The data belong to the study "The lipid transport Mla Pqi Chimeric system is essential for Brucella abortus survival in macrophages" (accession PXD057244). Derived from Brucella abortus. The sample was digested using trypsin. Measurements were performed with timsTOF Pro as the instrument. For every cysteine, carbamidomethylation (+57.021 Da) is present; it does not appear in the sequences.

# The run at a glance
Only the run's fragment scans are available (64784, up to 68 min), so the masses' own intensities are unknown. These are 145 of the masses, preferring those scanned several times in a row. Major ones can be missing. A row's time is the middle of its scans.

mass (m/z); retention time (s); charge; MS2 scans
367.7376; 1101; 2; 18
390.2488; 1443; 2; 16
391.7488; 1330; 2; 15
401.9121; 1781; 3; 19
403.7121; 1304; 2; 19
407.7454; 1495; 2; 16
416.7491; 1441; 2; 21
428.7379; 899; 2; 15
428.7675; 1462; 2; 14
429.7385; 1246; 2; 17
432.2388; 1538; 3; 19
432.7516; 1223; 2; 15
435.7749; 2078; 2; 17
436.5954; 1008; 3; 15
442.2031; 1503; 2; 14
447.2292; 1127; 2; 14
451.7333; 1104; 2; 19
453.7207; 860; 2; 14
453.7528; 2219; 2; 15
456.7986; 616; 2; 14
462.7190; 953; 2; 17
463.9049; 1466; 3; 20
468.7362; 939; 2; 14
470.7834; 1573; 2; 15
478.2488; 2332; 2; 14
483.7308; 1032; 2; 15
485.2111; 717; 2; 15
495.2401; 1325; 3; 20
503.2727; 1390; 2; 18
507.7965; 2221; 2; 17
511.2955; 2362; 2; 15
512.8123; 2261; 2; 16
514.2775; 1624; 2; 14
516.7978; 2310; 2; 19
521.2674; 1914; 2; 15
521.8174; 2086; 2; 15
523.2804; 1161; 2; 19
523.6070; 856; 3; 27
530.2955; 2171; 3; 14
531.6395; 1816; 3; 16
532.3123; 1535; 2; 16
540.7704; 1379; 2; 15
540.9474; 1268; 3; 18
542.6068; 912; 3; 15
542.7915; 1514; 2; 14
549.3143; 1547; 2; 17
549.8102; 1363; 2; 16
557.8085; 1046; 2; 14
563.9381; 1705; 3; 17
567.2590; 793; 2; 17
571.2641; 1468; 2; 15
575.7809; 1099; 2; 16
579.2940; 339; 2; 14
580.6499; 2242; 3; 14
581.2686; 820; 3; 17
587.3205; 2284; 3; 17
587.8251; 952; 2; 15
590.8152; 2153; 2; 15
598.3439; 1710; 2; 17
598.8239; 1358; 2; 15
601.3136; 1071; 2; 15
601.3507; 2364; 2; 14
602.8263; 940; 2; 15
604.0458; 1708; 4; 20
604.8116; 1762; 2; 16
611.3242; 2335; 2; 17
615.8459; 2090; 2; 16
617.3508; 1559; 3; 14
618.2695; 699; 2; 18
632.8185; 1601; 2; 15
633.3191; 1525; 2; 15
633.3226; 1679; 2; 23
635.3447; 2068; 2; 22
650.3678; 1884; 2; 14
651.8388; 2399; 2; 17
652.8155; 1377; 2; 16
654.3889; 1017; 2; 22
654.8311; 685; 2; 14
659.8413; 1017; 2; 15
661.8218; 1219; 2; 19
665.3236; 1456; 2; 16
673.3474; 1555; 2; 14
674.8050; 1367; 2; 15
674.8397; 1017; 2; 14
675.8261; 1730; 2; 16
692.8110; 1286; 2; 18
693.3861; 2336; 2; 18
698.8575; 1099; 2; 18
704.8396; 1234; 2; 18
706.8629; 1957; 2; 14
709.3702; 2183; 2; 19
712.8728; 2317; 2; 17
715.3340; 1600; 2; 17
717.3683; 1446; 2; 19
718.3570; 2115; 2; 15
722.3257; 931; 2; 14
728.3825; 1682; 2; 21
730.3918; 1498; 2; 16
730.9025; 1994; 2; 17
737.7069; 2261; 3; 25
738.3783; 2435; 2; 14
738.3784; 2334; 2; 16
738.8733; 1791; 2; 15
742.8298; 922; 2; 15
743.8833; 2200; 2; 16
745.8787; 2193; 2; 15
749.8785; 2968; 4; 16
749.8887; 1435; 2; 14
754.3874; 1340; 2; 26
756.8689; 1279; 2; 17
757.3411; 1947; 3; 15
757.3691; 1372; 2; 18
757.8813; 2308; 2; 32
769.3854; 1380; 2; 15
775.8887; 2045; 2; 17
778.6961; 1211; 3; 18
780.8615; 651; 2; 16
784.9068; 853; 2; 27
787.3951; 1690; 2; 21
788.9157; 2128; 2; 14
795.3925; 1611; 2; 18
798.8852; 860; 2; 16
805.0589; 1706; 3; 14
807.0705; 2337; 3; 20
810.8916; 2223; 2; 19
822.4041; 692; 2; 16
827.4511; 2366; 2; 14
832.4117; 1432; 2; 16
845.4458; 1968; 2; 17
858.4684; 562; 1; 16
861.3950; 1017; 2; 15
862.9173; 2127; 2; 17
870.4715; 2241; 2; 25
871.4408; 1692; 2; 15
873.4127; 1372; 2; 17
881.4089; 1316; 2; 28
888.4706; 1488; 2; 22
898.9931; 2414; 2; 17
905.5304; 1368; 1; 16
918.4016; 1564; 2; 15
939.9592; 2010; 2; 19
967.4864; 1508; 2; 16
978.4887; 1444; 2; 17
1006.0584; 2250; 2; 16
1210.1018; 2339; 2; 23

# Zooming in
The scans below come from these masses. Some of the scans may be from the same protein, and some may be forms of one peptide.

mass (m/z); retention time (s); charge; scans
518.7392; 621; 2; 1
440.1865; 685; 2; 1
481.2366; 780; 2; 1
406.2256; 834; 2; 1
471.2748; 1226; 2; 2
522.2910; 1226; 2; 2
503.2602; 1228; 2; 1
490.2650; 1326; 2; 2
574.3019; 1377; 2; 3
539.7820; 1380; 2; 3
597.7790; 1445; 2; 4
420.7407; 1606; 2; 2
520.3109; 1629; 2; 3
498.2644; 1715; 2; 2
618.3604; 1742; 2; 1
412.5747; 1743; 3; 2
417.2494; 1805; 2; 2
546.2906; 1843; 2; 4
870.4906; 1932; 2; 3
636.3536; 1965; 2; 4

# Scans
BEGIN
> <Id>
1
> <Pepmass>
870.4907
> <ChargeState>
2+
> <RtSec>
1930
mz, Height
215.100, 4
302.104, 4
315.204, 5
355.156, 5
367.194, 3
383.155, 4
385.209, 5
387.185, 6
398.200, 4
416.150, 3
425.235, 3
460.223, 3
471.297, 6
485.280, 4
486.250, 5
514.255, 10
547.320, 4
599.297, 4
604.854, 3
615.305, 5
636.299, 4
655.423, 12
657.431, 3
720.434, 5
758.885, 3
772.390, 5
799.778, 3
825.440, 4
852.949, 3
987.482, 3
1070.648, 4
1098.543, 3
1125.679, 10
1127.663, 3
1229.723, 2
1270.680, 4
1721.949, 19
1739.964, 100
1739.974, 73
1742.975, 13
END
Candidate: EGDVLTGVNTVAIRPAK
Reliability: 90%
Protein: Uncharacterized protein BruAb1_0363 (BruAb1_0363, Q57F22)
Peaks accounted for:
1739.974  parent
655.423  y6
514.255  b5
1125.679  y11
471.297  y4
315.204  y3
615.305  b6
383.155  b4-H2O
302.104  b3
604.854  y12-H2O²⁺

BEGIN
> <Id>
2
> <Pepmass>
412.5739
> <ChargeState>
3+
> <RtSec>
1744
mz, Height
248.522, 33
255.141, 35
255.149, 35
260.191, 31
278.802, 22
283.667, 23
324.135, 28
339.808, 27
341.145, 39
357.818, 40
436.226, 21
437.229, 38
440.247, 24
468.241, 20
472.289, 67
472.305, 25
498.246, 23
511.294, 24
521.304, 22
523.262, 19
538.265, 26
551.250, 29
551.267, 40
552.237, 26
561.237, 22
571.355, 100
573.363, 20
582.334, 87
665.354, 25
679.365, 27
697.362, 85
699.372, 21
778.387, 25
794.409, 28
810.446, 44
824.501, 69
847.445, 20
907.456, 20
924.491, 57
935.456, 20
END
Candidate: LVVNIDAHNLK
Reliability: 99%
Protein: Lipoprotein (BAB1_1999, Q2YR70)
Peaks accounted for:
582.334  y5
697.362  y6
924.491  y8
810.446  y7
511.294  y4
907.456  y8-NH3

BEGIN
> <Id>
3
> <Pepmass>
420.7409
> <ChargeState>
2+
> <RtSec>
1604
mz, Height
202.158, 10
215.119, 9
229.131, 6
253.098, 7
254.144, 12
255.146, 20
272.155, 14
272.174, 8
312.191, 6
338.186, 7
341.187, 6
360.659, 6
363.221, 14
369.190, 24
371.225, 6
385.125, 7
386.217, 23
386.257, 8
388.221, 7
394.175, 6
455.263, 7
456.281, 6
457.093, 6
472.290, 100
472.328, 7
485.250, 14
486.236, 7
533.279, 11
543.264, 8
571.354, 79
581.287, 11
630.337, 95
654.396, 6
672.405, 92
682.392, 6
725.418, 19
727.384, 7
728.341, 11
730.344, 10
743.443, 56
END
Candidate: IPPFPGGR
Reliability: 98%
Protein: D-amino acid oxidase family protein (BruAb2_0462, Q578Q0)
Peaks accounted for:
630.337  y6
369.190  y4-NH3
386.217  y4
533.279  y5
455.263  b4
727.384  y7

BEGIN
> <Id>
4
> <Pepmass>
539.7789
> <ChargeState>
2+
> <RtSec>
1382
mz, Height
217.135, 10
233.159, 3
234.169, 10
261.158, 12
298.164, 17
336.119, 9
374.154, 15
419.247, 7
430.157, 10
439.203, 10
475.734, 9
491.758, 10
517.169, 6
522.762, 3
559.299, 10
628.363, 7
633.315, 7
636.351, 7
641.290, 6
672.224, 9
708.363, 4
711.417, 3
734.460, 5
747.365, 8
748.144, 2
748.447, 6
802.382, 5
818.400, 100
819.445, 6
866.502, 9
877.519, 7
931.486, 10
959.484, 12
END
Candidate: FIANDETLR
Reliability: 99%
Protein: Uncharacterized protein BruAb1_0363 (BruAb1_0363, Q57F22)
Peaks accounted for:
818.400  y7
261.158  b2
430.157  internal ANDE
931.486  y8
747.365  y6
633.315  y5

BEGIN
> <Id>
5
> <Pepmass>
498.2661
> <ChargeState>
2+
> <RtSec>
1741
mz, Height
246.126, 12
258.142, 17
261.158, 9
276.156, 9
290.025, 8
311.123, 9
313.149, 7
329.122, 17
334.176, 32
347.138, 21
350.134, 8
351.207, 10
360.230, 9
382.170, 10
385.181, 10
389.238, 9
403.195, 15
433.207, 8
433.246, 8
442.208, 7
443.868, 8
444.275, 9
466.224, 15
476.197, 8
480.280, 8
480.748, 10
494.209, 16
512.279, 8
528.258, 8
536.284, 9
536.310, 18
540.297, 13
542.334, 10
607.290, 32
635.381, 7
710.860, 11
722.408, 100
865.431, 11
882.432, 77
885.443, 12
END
Candidate: LCSVFIEK
Reliability: 99%
Protein: GTP 3',8-cyclase (moaA, Q57DG3)
Peaks accounted for:
722.408  y6
882.432  y7
334.176  internal SVF
607.290  b5
347.138  internal CSV
536.310  y4
258.142  y2-H2O
494.209  internal CSVF
246.126  a2
261.158  internal FI
360.230  internal VFI
276.156  y2
389.238  y3
433.207  y7-NH3²⁺
442.208  b4-H2O
635.381  y5

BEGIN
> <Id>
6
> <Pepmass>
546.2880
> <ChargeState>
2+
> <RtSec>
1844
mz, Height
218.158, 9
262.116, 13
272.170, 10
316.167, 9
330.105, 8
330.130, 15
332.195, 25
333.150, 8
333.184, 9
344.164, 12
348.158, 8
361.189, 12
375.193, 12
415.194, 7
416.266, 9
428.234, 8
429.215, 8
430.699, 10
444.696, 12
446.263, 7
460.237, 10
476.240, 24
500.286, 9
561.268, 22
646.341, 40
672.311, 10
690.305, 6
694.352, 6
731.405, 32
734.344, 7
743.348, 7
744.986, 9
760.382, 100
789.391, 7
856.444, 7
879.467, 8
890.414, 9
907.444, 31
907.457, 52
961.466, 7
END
Candidate: ALFNVAEEAK
Reliability: 90%
Protein: D-amino acid oxidase family protein (BruAb2_0462, Q578Q0)
Peaks accounted for:
760.382  y7
907.457  y8
646.341  y6
332.195  b3
476.240  y4
330.130  internal AEE
361.189  internal FNV
890.414  y8-NH3
428.234  b4-H2O
429.215  b4-NH3
743.348  y7-NH3

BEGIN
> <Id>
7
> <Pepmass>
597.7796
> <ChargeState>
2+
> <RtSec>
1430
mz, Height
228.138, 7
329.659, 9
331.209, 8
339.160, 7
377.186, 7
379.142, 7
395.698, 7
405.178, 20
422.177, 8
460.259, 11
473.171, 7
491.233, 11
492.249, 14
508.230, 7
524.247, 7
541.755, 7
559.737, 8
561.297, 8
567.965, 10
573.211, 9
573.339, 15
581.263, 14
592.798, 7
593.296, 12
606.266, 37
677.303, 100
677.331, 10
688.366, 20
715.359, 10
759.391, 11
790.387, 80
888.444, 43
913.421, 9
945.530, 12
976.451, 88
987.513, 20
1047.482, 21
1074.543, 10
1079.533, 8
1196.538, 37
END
Candidate: FAGELADCGVR
Reliability: 99%
Protein: GTP 3',8-cyclase (moaA, Q57DG3)
Peaks accounted for:
677.303  y6
976.451  y9
790.387  y7
606.266  y5
1047.482  y10
405.178  b4
331.209  y3
395.698  y7²⁺
524.247  y10²⁺

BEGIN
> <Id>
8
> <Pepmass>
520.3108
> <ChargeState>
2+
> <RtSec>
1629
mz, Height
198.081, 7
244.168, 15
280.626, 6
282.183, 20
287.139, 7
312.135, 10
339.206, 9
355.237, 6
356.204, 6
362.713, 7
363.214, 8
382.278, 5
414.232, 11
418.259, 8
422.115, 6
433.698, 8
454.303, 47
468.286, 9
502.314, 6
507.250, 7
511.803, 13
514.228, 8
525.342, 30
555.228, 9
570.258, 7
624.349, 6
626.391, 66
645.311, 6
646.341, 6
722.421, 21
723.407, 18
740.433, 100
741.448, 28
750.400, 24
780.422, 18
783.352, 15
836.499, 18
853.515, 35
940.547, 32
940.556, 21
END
Candidate: VSINTAPLPK
Reliability: 99%
Protein: Lipoprotein (BAB1_1999, Q2YR70)
Peaks accounted for:
740.433  y7
626.391  y6
454.303  y4
853.515  y8
940.547  y9
525.342  y5
722.421  y7-H2O
282.183  b3-H2O
836.499  y8-NH3
723.407  y7-NH3
244.168  y2
511.803  parent-NH3²⁺
414.232  b4
418.259  y8-H2O²⁺

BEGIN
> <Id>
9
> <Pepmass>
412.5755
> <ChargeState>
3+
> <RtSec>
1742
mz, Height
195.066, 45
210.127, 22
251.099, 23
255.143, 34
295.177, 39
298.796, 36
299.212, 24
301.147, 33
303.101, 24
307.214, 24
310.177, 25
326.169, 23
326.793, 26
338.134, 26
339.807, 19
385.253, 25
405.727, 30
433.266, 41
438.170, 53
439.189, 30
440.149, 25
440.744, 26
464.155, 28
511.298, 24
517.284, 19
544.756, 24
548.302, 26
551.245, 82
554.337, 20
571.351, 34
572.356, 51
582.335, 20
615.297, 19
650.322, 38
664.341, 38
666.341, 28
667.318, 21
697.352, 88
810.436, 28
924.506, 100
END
Same precursor as scan 2 and at about the same time. The peaks in common include that scan's y4, y5, y6, y7 and y8.
Candidate: LVVNIDAHNLK
Reliability: 99%
Protein: Lipoprotein (BAB1_1999, Q2YR70)
Peaks accounted for:
924.506  y8
697.352  y6
438.170  internal DAHN
405.727  y7²⁺
810.436  y7
511.298  y4
582.335  y5

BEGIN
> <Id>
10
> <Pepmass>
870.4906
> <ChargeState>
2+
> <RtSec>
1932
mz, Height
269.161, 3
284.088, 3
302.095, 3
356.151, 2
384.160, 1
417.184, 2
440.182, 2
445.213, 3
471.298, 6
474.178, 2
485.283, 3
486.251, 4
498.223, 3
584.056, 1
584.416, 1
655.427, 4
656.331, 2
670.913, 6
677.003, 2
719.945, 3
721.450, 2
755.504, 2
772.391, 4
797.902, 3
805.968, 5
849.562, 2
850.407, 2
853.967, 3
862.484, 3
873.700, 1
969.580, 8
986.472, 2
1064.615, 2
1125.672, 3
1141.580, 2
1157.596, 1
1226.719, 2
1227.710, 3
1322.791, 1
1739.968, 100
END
Same precursor as scan 1 and at about the same time. Recurring here: that scan's b3, y4, y6 and y11.
Candidate: EGDVLTGVNTVAIRPAK
Reliability: 99%
Protein: Uncharacterized protein BruAb1_0363 (BruAb1_0363, Q57F22)
Peaks accounted for:
1739.968  parent
969.580  y9
471.298  y4
805.968  y16²⁺
655.427  y6
1125.672  y11
284.088  b3-H2O
719.945  y14²⁺
302.095  b3
986.472  b10
1226.719  y12
1322.791  y13-NH3

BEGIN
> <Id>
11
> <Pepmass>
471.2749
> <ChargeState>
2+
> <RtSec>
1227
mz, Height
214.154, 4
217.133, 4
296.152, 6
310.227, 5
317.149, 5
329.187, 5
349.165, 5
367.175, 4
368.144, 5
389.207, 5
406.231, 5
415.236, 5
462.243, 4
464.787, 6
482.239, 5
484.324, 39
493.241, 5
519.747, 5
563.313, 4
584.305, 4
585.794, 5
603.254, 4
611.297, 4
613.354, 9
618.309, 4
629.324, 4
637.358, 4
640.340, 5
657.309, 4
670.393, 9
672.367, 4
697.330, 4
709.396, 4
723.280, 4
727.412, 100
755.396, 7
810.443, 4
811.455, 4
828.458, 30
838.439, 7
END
Candidate: LTGGEPLVR
Reliability: 99%
Protein: GTP 3',8-cyclase (moaA, Q57DG3)
Peaks accounted for:
727.412  y7
484.324  y4
828.458  y8
670.393  y6
329.187  b4
810.443  y8-H2O
709.396  y7-H2O

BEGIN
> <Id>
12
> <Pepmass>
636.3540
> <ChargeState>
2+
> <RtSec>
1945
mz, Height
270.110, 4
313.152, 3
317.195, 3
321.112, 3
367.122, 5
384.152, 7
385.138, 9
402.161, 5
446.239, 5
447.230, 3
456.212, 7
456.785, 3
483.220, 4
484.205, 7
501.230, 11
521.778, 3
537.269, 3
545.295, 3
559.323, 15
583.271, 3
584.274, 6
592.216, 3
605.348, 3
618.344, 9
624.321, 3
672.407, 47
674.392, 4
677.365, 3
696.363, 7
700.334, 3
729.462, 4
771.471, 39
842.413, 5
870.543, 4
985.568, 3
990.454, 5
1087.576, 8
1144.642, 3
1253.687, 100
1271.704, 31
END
Candidate: QGTDVVLIEAAR
Reliability: 99%
Protein: D-amino acid oxidase family protein (BruAb2_0462, Q578Q0)
Peaks accounted for:
672.407  y6
771.471  y7
1271.704  parent
559.323  y5
501.230  b5
385.138  b4-NH3
484.205  b5-NH3
696.363  b7-NH3
384.152  b4-H2O
402.161  b4
446.239  y4
270.110  b3-NH3
870.543  y8
483.220  b5-H2O
583.271  b6-NH3
317.195  y3
985.568  y9

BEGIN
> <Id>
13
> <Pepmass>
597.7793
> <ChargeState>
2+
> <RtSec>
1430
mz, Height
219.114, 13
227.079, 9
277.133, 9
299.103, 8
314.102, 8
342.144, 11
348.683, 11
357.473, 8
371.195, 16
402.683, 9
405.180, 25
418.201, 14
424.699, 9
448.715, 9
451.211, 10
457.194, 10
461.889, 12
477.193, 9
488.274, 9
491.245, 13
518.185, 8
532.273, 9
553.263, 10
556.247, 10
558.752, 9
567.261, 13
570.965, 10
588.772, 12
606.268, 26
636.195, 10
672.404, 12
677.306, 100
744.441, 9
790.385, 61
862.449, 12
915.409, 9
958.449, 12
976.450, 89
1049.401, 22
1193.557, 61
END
Same precursor as scan 7 and at about the same time. Shared peaks include scan 7's b4, y5, y6, y7 and y9.
Candidate: FAGELADCGVR
Reliability: 99%
Protein: GTP 3',8-cyclase (moaA, Q57DG3)
Peaks accounted for:
677.306  y6
976.450  y9
790.385  y7
606.268  y5
405.180  b4
371.195  internal AGEL
491.245  y4
219.114  b2
958.449  y9-H2O
588.772  parent-H2O²⁺
451.211  y8-H2O²⁺

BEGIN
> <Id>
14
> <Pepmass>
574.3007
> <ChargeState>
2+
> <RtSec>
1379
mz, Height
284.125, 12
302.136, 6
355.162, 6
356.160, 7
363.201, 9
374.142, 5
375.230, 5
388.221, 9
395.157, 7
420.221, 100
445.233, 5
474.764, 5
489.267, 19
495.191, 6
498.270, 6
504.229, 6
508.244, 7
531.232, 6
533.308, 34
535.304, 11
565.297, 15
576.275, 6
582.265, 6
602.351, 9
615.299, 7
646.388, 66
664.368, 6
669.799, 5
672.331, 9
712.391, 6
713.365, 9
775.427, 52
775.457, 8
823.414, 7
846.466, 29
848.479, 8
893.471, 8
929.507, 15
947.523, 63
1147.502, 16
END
Candidate: AETAELLGTSR
Reliability: 99%
Protein: D-amino acid oxidase family protein (BruAb2_0462, Q578Q0)
Peaks accounted for:
420.221  y4
646.388  y6
947.523  y9
775.427  y7
533.308  y5
846.466  y8
565.297  parent-H2O²⁺
929.507  y9-H2O
284.125  b3-H2O
388.221  y7²⁺
363.201  y3
615.299  b6
355.162  b4-H2O
302.136  b3

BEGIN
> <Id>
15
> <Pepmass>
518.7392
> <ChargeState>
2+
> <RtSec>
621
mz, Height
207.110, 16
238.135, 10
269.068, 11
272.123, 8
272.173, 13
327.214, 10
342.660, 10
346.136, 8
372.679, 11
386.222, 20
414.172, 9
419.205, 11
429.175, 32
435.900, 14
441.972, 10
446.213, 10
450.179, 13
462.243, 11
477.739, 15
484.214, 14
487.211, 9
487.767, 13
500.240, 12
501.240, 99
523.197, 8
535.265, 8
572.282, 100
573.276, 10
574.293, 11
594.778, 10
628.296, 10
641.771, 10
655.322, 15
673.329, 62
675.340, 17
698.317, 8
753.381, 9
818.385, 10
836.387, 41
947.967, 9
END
Candidate: EAYTADNPR
Reliability: 99%
Protein: D-amino acid oxidase family protein (BruAb2_0462, Q578Q0)
Peaks accounted for:
572.282  y5
501.240  y4
673.329  y6
836.387  y7
386.222  y3
655.322  y6-H2O
484.214  y4-NH3
272.173  y2
818.385  y7-H2O
346.136  b3-H2O

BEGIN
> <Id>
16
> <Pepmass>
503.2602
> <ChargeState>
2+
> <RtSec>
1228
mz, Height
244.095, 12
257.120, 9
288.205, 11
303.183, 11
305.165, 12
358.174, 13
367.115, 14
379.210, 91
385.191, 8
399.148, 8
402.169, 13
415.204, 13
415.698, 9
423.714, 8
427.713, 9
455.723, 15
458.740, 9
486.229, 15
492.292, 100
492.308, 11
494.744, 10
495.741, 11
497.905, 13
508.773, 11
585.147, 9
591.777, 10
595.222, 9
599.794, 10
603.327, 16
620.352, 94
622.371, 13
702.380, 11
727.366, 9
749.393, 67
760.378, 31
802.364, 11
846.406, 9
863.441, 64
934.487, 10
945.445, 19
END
Candidate: AANEQLGFR
Reliability: 99%
Protein: Uncharacterized protein BruAb1_0363 (BruAb1_0363, Q57F22)
Peaks accounted for:
492.292  y4
620.352  y5
379.210  y3
749.393  y6
863.441  y7
603.327  y5-NH3
305.165  y2-NH3
244.095  internal NE
494.744  parent-NH3²⁺
458.740  y8-H2O²⁺
846.406  y7-NH3
423.714  y7-NH3²⁺

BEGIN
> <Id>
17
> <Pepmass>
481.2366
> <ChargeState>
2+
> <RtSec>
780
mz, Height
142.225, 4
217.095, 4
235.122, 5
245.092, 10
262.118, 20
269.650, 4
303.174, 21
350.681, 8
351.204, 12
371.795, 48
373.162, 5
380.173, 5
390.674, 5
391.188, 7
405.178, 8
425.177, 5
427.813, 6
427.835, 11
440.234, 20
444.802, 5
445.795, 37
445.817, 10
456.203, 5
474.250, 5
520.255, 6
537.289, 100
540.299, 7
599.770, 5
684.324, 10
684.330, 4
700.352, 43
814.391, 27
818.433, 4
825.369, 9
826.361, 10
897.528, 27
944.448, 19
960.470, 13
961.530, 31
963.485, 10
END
Candidate: FNYPHQR
Reliability: 99%
Protein: D-amino acid oxidase family protein (BruAb2_0462, Q578Q0)
Peaks accounted for:
537.289  y4
700.352  y5
814.391  y6
303.174  y2
262.118  b2
440.234  y3
245.092  b2-NH3
350.681  y5²⁺
520.255  y4-NH3
425.177  b3

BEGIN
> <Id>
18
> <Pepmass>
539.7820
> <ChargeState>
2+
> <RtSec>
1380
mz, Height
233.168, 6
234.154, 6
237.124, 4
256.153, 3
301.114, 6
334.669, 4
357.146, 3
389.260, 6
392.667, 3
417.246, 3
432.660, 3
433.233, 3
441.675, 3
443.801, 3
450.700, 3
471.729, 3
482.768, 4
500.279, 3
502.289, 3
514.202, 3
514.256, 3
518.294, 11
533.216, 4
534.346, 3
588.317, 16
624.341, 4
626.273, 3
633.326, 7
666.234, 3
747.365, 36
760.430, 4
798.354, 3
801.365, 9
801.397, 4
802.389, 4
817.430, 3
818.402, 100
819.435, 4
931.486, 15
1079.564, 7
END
Same precursor as scan 4 and at about the same time. Recurring here: that scan's y5, y6, y7 and y8.
Candidate: FIANDETLR
Reliability: 99%
Protein: Uncharacterized protein BruAb1_0363 (BruAb1_0363, Q57F22)
Peaks accounted for:
818.402  y7
747.365  y6
931.486  y8
518.294  y4
633.326  y5
233.168  a2
301.114  internal AND
500.279  y4-H2O

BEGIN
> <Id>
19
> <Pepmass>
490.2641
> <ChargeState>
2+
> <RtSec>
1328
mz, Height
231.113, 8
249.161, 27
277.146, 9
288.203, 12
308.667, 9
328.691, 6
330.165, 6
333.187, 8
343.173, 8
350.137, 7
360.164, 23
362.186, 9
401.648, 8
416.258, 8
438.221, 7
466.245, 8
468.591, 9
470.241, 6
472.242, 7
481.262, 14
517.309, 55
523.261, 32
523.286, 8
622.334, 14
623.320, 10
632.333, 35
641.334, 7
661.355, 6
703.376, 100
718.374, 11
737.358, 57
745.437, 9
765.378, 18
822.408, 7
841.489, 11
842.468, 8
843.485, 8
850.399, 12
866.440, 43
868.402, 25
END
Candidate: LYADTLAGR
Reliability: 99%
Protein: D-amino acid oxidase family protein (BruAb2_0462, Q578Q0)
Peaks accounted for:
703.376  y7
517.309  y5
866.440  y8
632.333  y6
249.161  a2
481.262  parent-H2O²⁺
416.258  y4
350.137  internal YAD
330.165  internal DTL
Likely interfering peptide: LMDVYANR, charge 2, m/z 491.24; its peaks: y4 523.261, y5 622.334, y6 737.358, y7 868.402

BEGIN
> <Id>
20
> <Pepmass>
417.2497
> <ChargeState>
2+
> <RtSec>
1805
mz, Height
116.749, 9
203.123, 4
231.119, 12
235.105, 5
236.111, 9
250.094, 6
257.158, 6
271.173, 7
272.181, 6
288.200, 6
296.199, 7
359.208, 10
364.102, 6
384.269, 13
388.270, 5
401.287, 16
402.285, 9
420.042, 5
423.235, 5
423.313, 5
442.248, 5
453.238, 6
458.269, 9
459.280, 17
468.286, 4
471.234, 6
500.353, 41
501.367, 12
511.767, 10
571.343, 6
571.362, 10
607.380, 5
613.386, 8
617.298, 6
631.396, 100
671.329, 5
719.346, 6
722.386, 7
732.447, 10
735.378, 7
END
Candidate: TTMVLLR
Reliability: 99%
Protein: Lipoprotein (BAB1_1999, Q2YR70)
Peaks accounted for:
631.396  y5
500.353  y4
401.287  y3
732.447  y6
271.173  y2-NH3
288.200  y2

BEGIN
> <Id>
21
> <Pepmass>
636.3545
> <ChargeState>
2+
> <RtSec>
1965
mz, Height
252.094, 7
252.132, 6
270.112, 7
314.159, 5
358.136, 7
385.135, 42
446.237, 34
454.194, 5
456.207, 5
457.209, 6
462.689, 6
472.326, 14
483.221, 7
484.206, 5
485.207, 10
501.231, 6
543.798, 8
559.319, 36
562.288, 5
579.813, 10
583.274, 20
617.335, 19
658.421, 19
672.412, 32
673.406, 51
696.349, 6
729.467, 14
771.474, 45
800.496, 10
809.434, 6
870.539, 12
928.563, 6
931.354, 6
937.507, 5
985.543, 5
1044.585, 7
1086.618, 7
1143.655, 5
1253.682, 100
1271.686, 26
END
Same precursor as scan 12 and at about the same time. Shared peaks include scan 12's b5, y4, y5, y6, y7 and y8.
Candidate: QGTDVVLIEAAR
Reliability: 99%
Protein: D-amino acid oxidase family protein (BruAb2_0462, Q578Q0)
Peaks accounted for:
771.474  y7
385.135  b4-NH3
559.319  y5
446.237  y4
672.412  y6
583.274  b6-NH3
870.539  y8
483.221  b5-H2O
1086.618  y10
270.112  b3-NH3
809.434  b8-NH3
501.231  b5
696.349  b7-NH3
1143.655  y11
937.507  b9-H2O
484.206  b5-NH3

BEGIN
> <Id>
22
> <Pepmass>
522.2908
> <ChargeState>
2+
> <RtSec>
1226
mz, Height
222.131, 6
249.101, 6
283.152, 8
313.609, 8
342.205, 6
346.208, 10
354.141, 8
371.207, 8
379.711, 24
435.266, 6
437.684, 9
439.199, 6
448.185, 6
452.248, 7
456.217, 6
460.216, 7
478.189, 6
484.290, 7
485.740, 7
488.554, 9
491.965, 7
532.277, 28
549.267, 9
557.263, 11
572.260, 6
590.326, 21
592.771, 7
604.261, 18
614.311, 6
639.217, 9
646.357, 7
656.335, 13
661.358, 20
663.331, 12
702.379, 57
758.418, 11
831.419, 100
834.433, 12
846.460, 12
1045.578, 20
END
Candidate: VLEGIDAAQK
Reliability: 90%
Protein: GTP 3',8-cyclase (moaA, Q57DG3)
Peaks accounted for:
831.419  y8
702.379  y7
532.277  y5
346.208  y3
342.205  b3

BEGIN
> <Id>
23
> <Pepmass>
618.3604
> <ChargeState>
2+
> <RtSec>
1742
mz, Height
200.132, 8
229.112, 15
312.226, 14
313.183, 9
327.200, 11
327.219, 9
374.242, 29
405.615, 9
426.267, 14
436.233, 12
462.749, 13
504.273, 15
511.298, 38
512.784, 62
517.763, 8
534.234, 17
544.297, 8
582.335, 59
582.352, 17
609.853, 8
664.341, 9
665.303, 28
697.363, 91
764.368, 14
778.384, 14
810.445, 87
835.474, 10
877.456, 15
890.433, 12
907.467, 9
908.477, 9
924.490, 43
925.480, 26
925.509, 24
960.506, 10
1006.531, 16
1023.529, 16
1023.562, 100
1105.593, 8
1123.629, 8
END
The same neutral mass as scan 9, at another charge and at about the same time. Shared peaks include that scan's y4, y5, y6, y7 and y8.
Candidate: LVVNIDAHNLK
Reliability: 99%
Protein: Lipoprotein (BAB1_1999, Q2YR70)
Peaks accounted for:
1023.562  y9
697.363  y6
810.445  y7
582.335  y5
924.490  y8
511.298  y4
374.242  y3
1006.531  y9-NH3
312.226  b3
426.267  b4
462.749  y8²⁺
436.233  internal AHNL
908.477  y8-NH3 M+1
907.467  y8-NH3
1105.593  y10-NH3
609.853  parent-NH3²⁺

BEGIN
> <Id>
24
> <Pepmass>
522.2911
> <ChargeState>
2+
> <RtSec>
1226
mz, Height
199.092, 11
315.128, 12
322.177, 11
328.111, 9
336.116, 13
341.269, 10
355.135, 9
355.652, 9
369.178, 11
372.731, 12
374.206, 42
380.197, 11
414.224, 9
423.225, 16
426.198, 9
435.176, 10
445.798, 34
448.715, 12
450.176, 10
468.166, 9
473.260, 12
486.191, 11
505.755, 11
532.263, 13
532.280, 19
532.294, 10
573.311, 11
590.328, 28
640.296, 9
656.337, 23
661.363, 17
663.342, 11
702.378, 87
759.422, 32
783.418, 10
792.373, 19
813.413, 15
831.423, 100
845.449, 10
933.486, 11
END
Same precursor as scan 22 and at about the same time. The peaks in common include that scan's y5, y7 and y8.
Candidate: VLEGIDAAQK
Reliability: 90%
Protein: GTP 3',8-cyclase (moaA, Q57DG3)
Peaks accounted for:
831.423  y8
702.378  y7
532.280  y5
813.413  y8-H2O

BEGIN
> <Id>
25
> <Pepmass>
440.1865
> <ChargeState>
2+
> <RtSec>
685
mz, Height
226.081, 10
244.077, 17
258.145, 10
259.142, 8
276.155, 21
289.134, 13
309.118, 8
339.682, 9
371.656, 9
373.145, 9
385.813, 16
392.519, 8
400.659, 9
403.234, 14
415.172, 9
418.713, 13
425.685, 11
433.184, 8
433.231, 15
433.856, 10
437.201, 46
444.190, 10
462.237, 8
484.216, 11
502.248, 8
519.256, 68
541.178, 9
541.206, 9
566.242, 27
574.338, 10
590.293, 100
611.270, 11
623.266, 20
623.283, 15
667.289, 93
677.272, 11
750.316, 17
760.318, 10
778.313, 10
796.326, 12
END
Candidate: ECAGWEK
Reliability: 95%
Protein: Lipoprotein (BAB1_1999, Q2YR70)
Peaks accounted for:
590.293  y5
519.256  y4
276.155  y2
444.190  internal AGWE
258.145  y2-H2O
462.237  y3

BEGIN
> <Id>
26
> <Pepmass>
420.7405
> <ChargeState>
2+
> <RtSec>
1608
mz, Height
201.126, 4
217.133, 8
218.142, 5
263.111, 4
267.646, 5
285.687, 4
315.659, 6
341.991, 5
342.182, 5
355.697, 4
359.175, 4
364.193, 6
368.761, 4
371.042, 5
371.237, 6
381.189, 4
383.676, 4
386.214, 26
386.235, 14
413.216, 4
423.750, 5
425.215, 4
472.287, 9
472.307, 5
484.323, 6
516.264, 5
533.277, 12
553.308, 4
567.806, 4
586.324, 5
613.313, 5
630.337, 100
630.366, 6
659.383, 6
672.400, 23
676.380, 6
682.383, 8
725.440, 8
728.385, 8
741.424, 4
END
The same precursor as scan 3 and at about the same time. Recurring here: that scan's y4, y5 and y6.
Candidate: IPPFPGGR
Reliability: 98%
Protein: D-amino acid oxidase family protein (BruAb2_0462, Q578Q0)
Peaks accounted for:
630.337  y6
386.214  y4
533.277  y5
364.193  y7²⁺
613.313  y6-NH3
342.182  internal PPF
516.264  y5-NH3

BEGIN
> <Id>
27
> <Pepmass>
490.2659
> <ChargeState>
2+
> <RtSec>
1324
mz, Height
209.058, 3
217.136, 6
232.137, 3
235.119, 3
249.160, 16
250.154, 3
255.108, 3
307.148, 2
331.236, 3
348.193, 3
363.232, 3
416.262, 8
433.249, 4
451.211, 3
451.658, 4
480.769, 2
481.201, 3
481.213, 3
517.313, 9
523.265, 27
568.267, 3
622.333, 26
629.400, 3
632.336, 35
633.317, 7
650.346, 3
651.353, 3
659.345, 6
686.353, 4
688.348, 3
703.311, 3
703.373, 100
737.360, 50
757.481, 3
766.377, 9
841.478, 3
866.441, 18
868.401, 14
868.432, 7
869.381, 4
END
Same precursor as scan 19 and at about the same time. Recurring here: scan 19's y4, y5, y6, y7 and y8.
Candidate: LYADTLAGR
Reliability: 99%
Protein: D-amino acid oxidase family protein (BruAb2_0462, Q578Q0)
Peaks accounted for:
703.373  y7
632.336  y6
866.441  y8
249.160  a2
517.313  y5
416.262  y4
659.345  b6-H2O
686.353  y7-NH3
250.154  y5-H2O²⁺
232.137  y2
348.193  b3
Likely interfering peptide: LMDVYANR, charge 2, m/z 491.24; its peaks: y4 523.265, y5 622.333, y6 737.360, y7 868.401

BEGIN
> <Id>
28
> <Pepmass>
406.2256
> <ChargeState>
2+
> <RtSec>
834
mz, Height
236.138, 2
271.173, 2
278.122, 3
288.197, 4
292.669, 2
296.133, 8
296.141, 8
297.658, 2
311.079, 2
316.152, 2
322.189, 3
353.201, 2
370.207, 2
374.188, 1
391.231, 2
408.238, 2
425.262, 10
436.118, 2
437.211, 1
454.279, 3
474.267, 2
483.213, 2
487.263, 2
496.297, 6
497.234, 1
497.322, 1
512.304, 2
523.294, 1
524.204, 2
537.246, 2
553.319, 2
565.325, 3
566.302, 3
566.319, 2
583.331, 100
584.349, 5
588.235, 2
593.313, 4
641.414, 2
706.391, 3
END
Candidate: DISAHIR
Reliability: 90%
Protein: D-amino acid oxidase family protein (BruAb2_0462, Q578Q0)
Peaks accounted for:
583.331  y5
425.262  y3
296.133  internal SAH
496.297  y4
566.302  y5-NH3
322.189  internal AHI
565.325  y5-H2O
408.238  y3-NH3
271.173  y2-NH3
316.152  b3

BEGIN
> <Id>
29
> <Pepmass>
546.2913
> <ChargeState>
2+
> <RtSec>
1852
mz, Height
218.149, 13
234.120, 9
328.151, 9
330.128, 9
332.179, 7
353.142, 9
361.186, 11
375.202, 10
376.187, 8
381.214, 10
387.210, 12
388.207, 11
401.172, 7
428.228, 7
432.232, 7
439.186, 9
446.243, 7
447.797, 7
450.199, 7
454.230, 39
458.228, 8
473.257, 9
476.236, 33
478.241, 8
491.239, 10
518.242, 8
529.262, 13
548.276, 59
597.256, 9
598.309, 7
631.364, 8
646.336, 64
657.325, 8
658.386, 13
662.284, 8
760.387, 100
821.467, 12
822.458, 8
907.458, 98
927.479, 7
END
Same precursor as scan 6 and at about the same time. Shared peaks include that scan's y4, y6, y7 and y8.
Candidate: ALFNVAEEAK
Reliability: 99%
Protein: D-amino acid oxidase family protein (BruAb2_0462, Q578Q0)
Peaks accounted for:
760.387  y7
907.458  y8
646.336  y6
454.230  y8²⁺
476.236  y4
529.262  y5-H2O
218.149  y2
361.186  internal FNV
375.202  internal LFN
330.128  internal AEE
458.228  y4-H2O
428.228  b4-H2O
446.243  b4

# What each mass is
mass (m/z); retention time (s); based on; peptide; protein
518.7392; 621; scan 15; EAYTADNPR; D-amino acid oxidase family protein (Q578Q0)
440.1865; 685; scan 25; ECAGWEK; Lipoprotein (Q2YR70)
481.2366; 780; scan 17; FNYPHQR; D-amino acid oxidase family protein (Q578Q0)
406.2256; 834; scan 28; DISAHIR; D-amino acid oxidase family protein (Q578Q0)
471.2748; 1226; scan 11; LTGGEPLVR; moaA
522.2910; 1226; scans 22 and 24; VLEGIDAAQK; moaA
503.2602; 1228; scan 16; AANEQLGFR; BruAb1_0363
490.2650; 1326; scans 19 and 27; LYADTLAGR; D-amino acid oxidase family protein (Q578Q0)
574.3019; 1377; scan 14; AETAELLGTSR; D-amino acid oxidase family protein (Q578Q0)
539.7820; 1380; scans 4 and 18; FIANDETLR; BruAb1_0363
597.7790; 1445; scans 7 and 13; FAGELADCGVR; moaA
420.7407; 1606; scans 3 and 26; IPPFPGGR; D-amino acid oxidase family protein (Q578Q0)
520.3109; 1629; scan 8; VSINTAPLPK; Lipoprotein (Q2YR70)
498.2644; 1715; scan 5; LCSVFIEK; moaA
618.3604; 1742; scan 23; LVVNIDAHNLK; Lipoprotein (Q2YR70)
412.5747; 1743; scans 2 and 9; LVVNIDAHNLK; Lipoprotein (Q2YR70)
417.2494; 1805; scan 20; TTMVLLR; Lipoprotein (Q2YR70)
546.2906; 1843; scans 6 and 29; ALFNVAEEAK; D-amino acid oxidase family protein (Q578Q0)
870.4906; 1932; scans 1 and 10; EGDVLTGVNTVAIRPAK; BruAb1_0363
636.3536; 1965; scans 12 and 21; QGTDVVLIEAAR; D-amino acid oxidase family protein (Q578Q0)

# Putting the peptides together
- Scans 1, 4, 10, 16 and 18: 3 peptides of Uncharacterized protein BruAb1_0363 (BruAb1_0363, Q57F22). These scans cover residues 40-48, 204-212 and 233-249 of its 342 residues.
- Scans 2, 8, 9, 20, 23 and 25: 4 peptides of Lipoprotein (BAB1_1999, Q2YR70). These scans cover residues 38-54, 61-67 and 72-82 of its 90 residues.
- Scans 3, 6, 12, 14, 15, 17, 19, 21, 26, 27, 28 and 29: 8 peptides of D-amino acid oxidase family protein (BruAb2_0462, Q578Q0). These scans cover residues 54-65, 100-109, 153-159, 164-174, 306-321, 381-389 and 401-408 of its 428 residues.
- Scans 5, 7, 11, 13, 22 and 24: 4 peptides of GTP 3',8-cyclase (moaA, Q57DG3). These scans cover residues 64-71, 78-86, 120-130 and 156-165 of its 344 residues.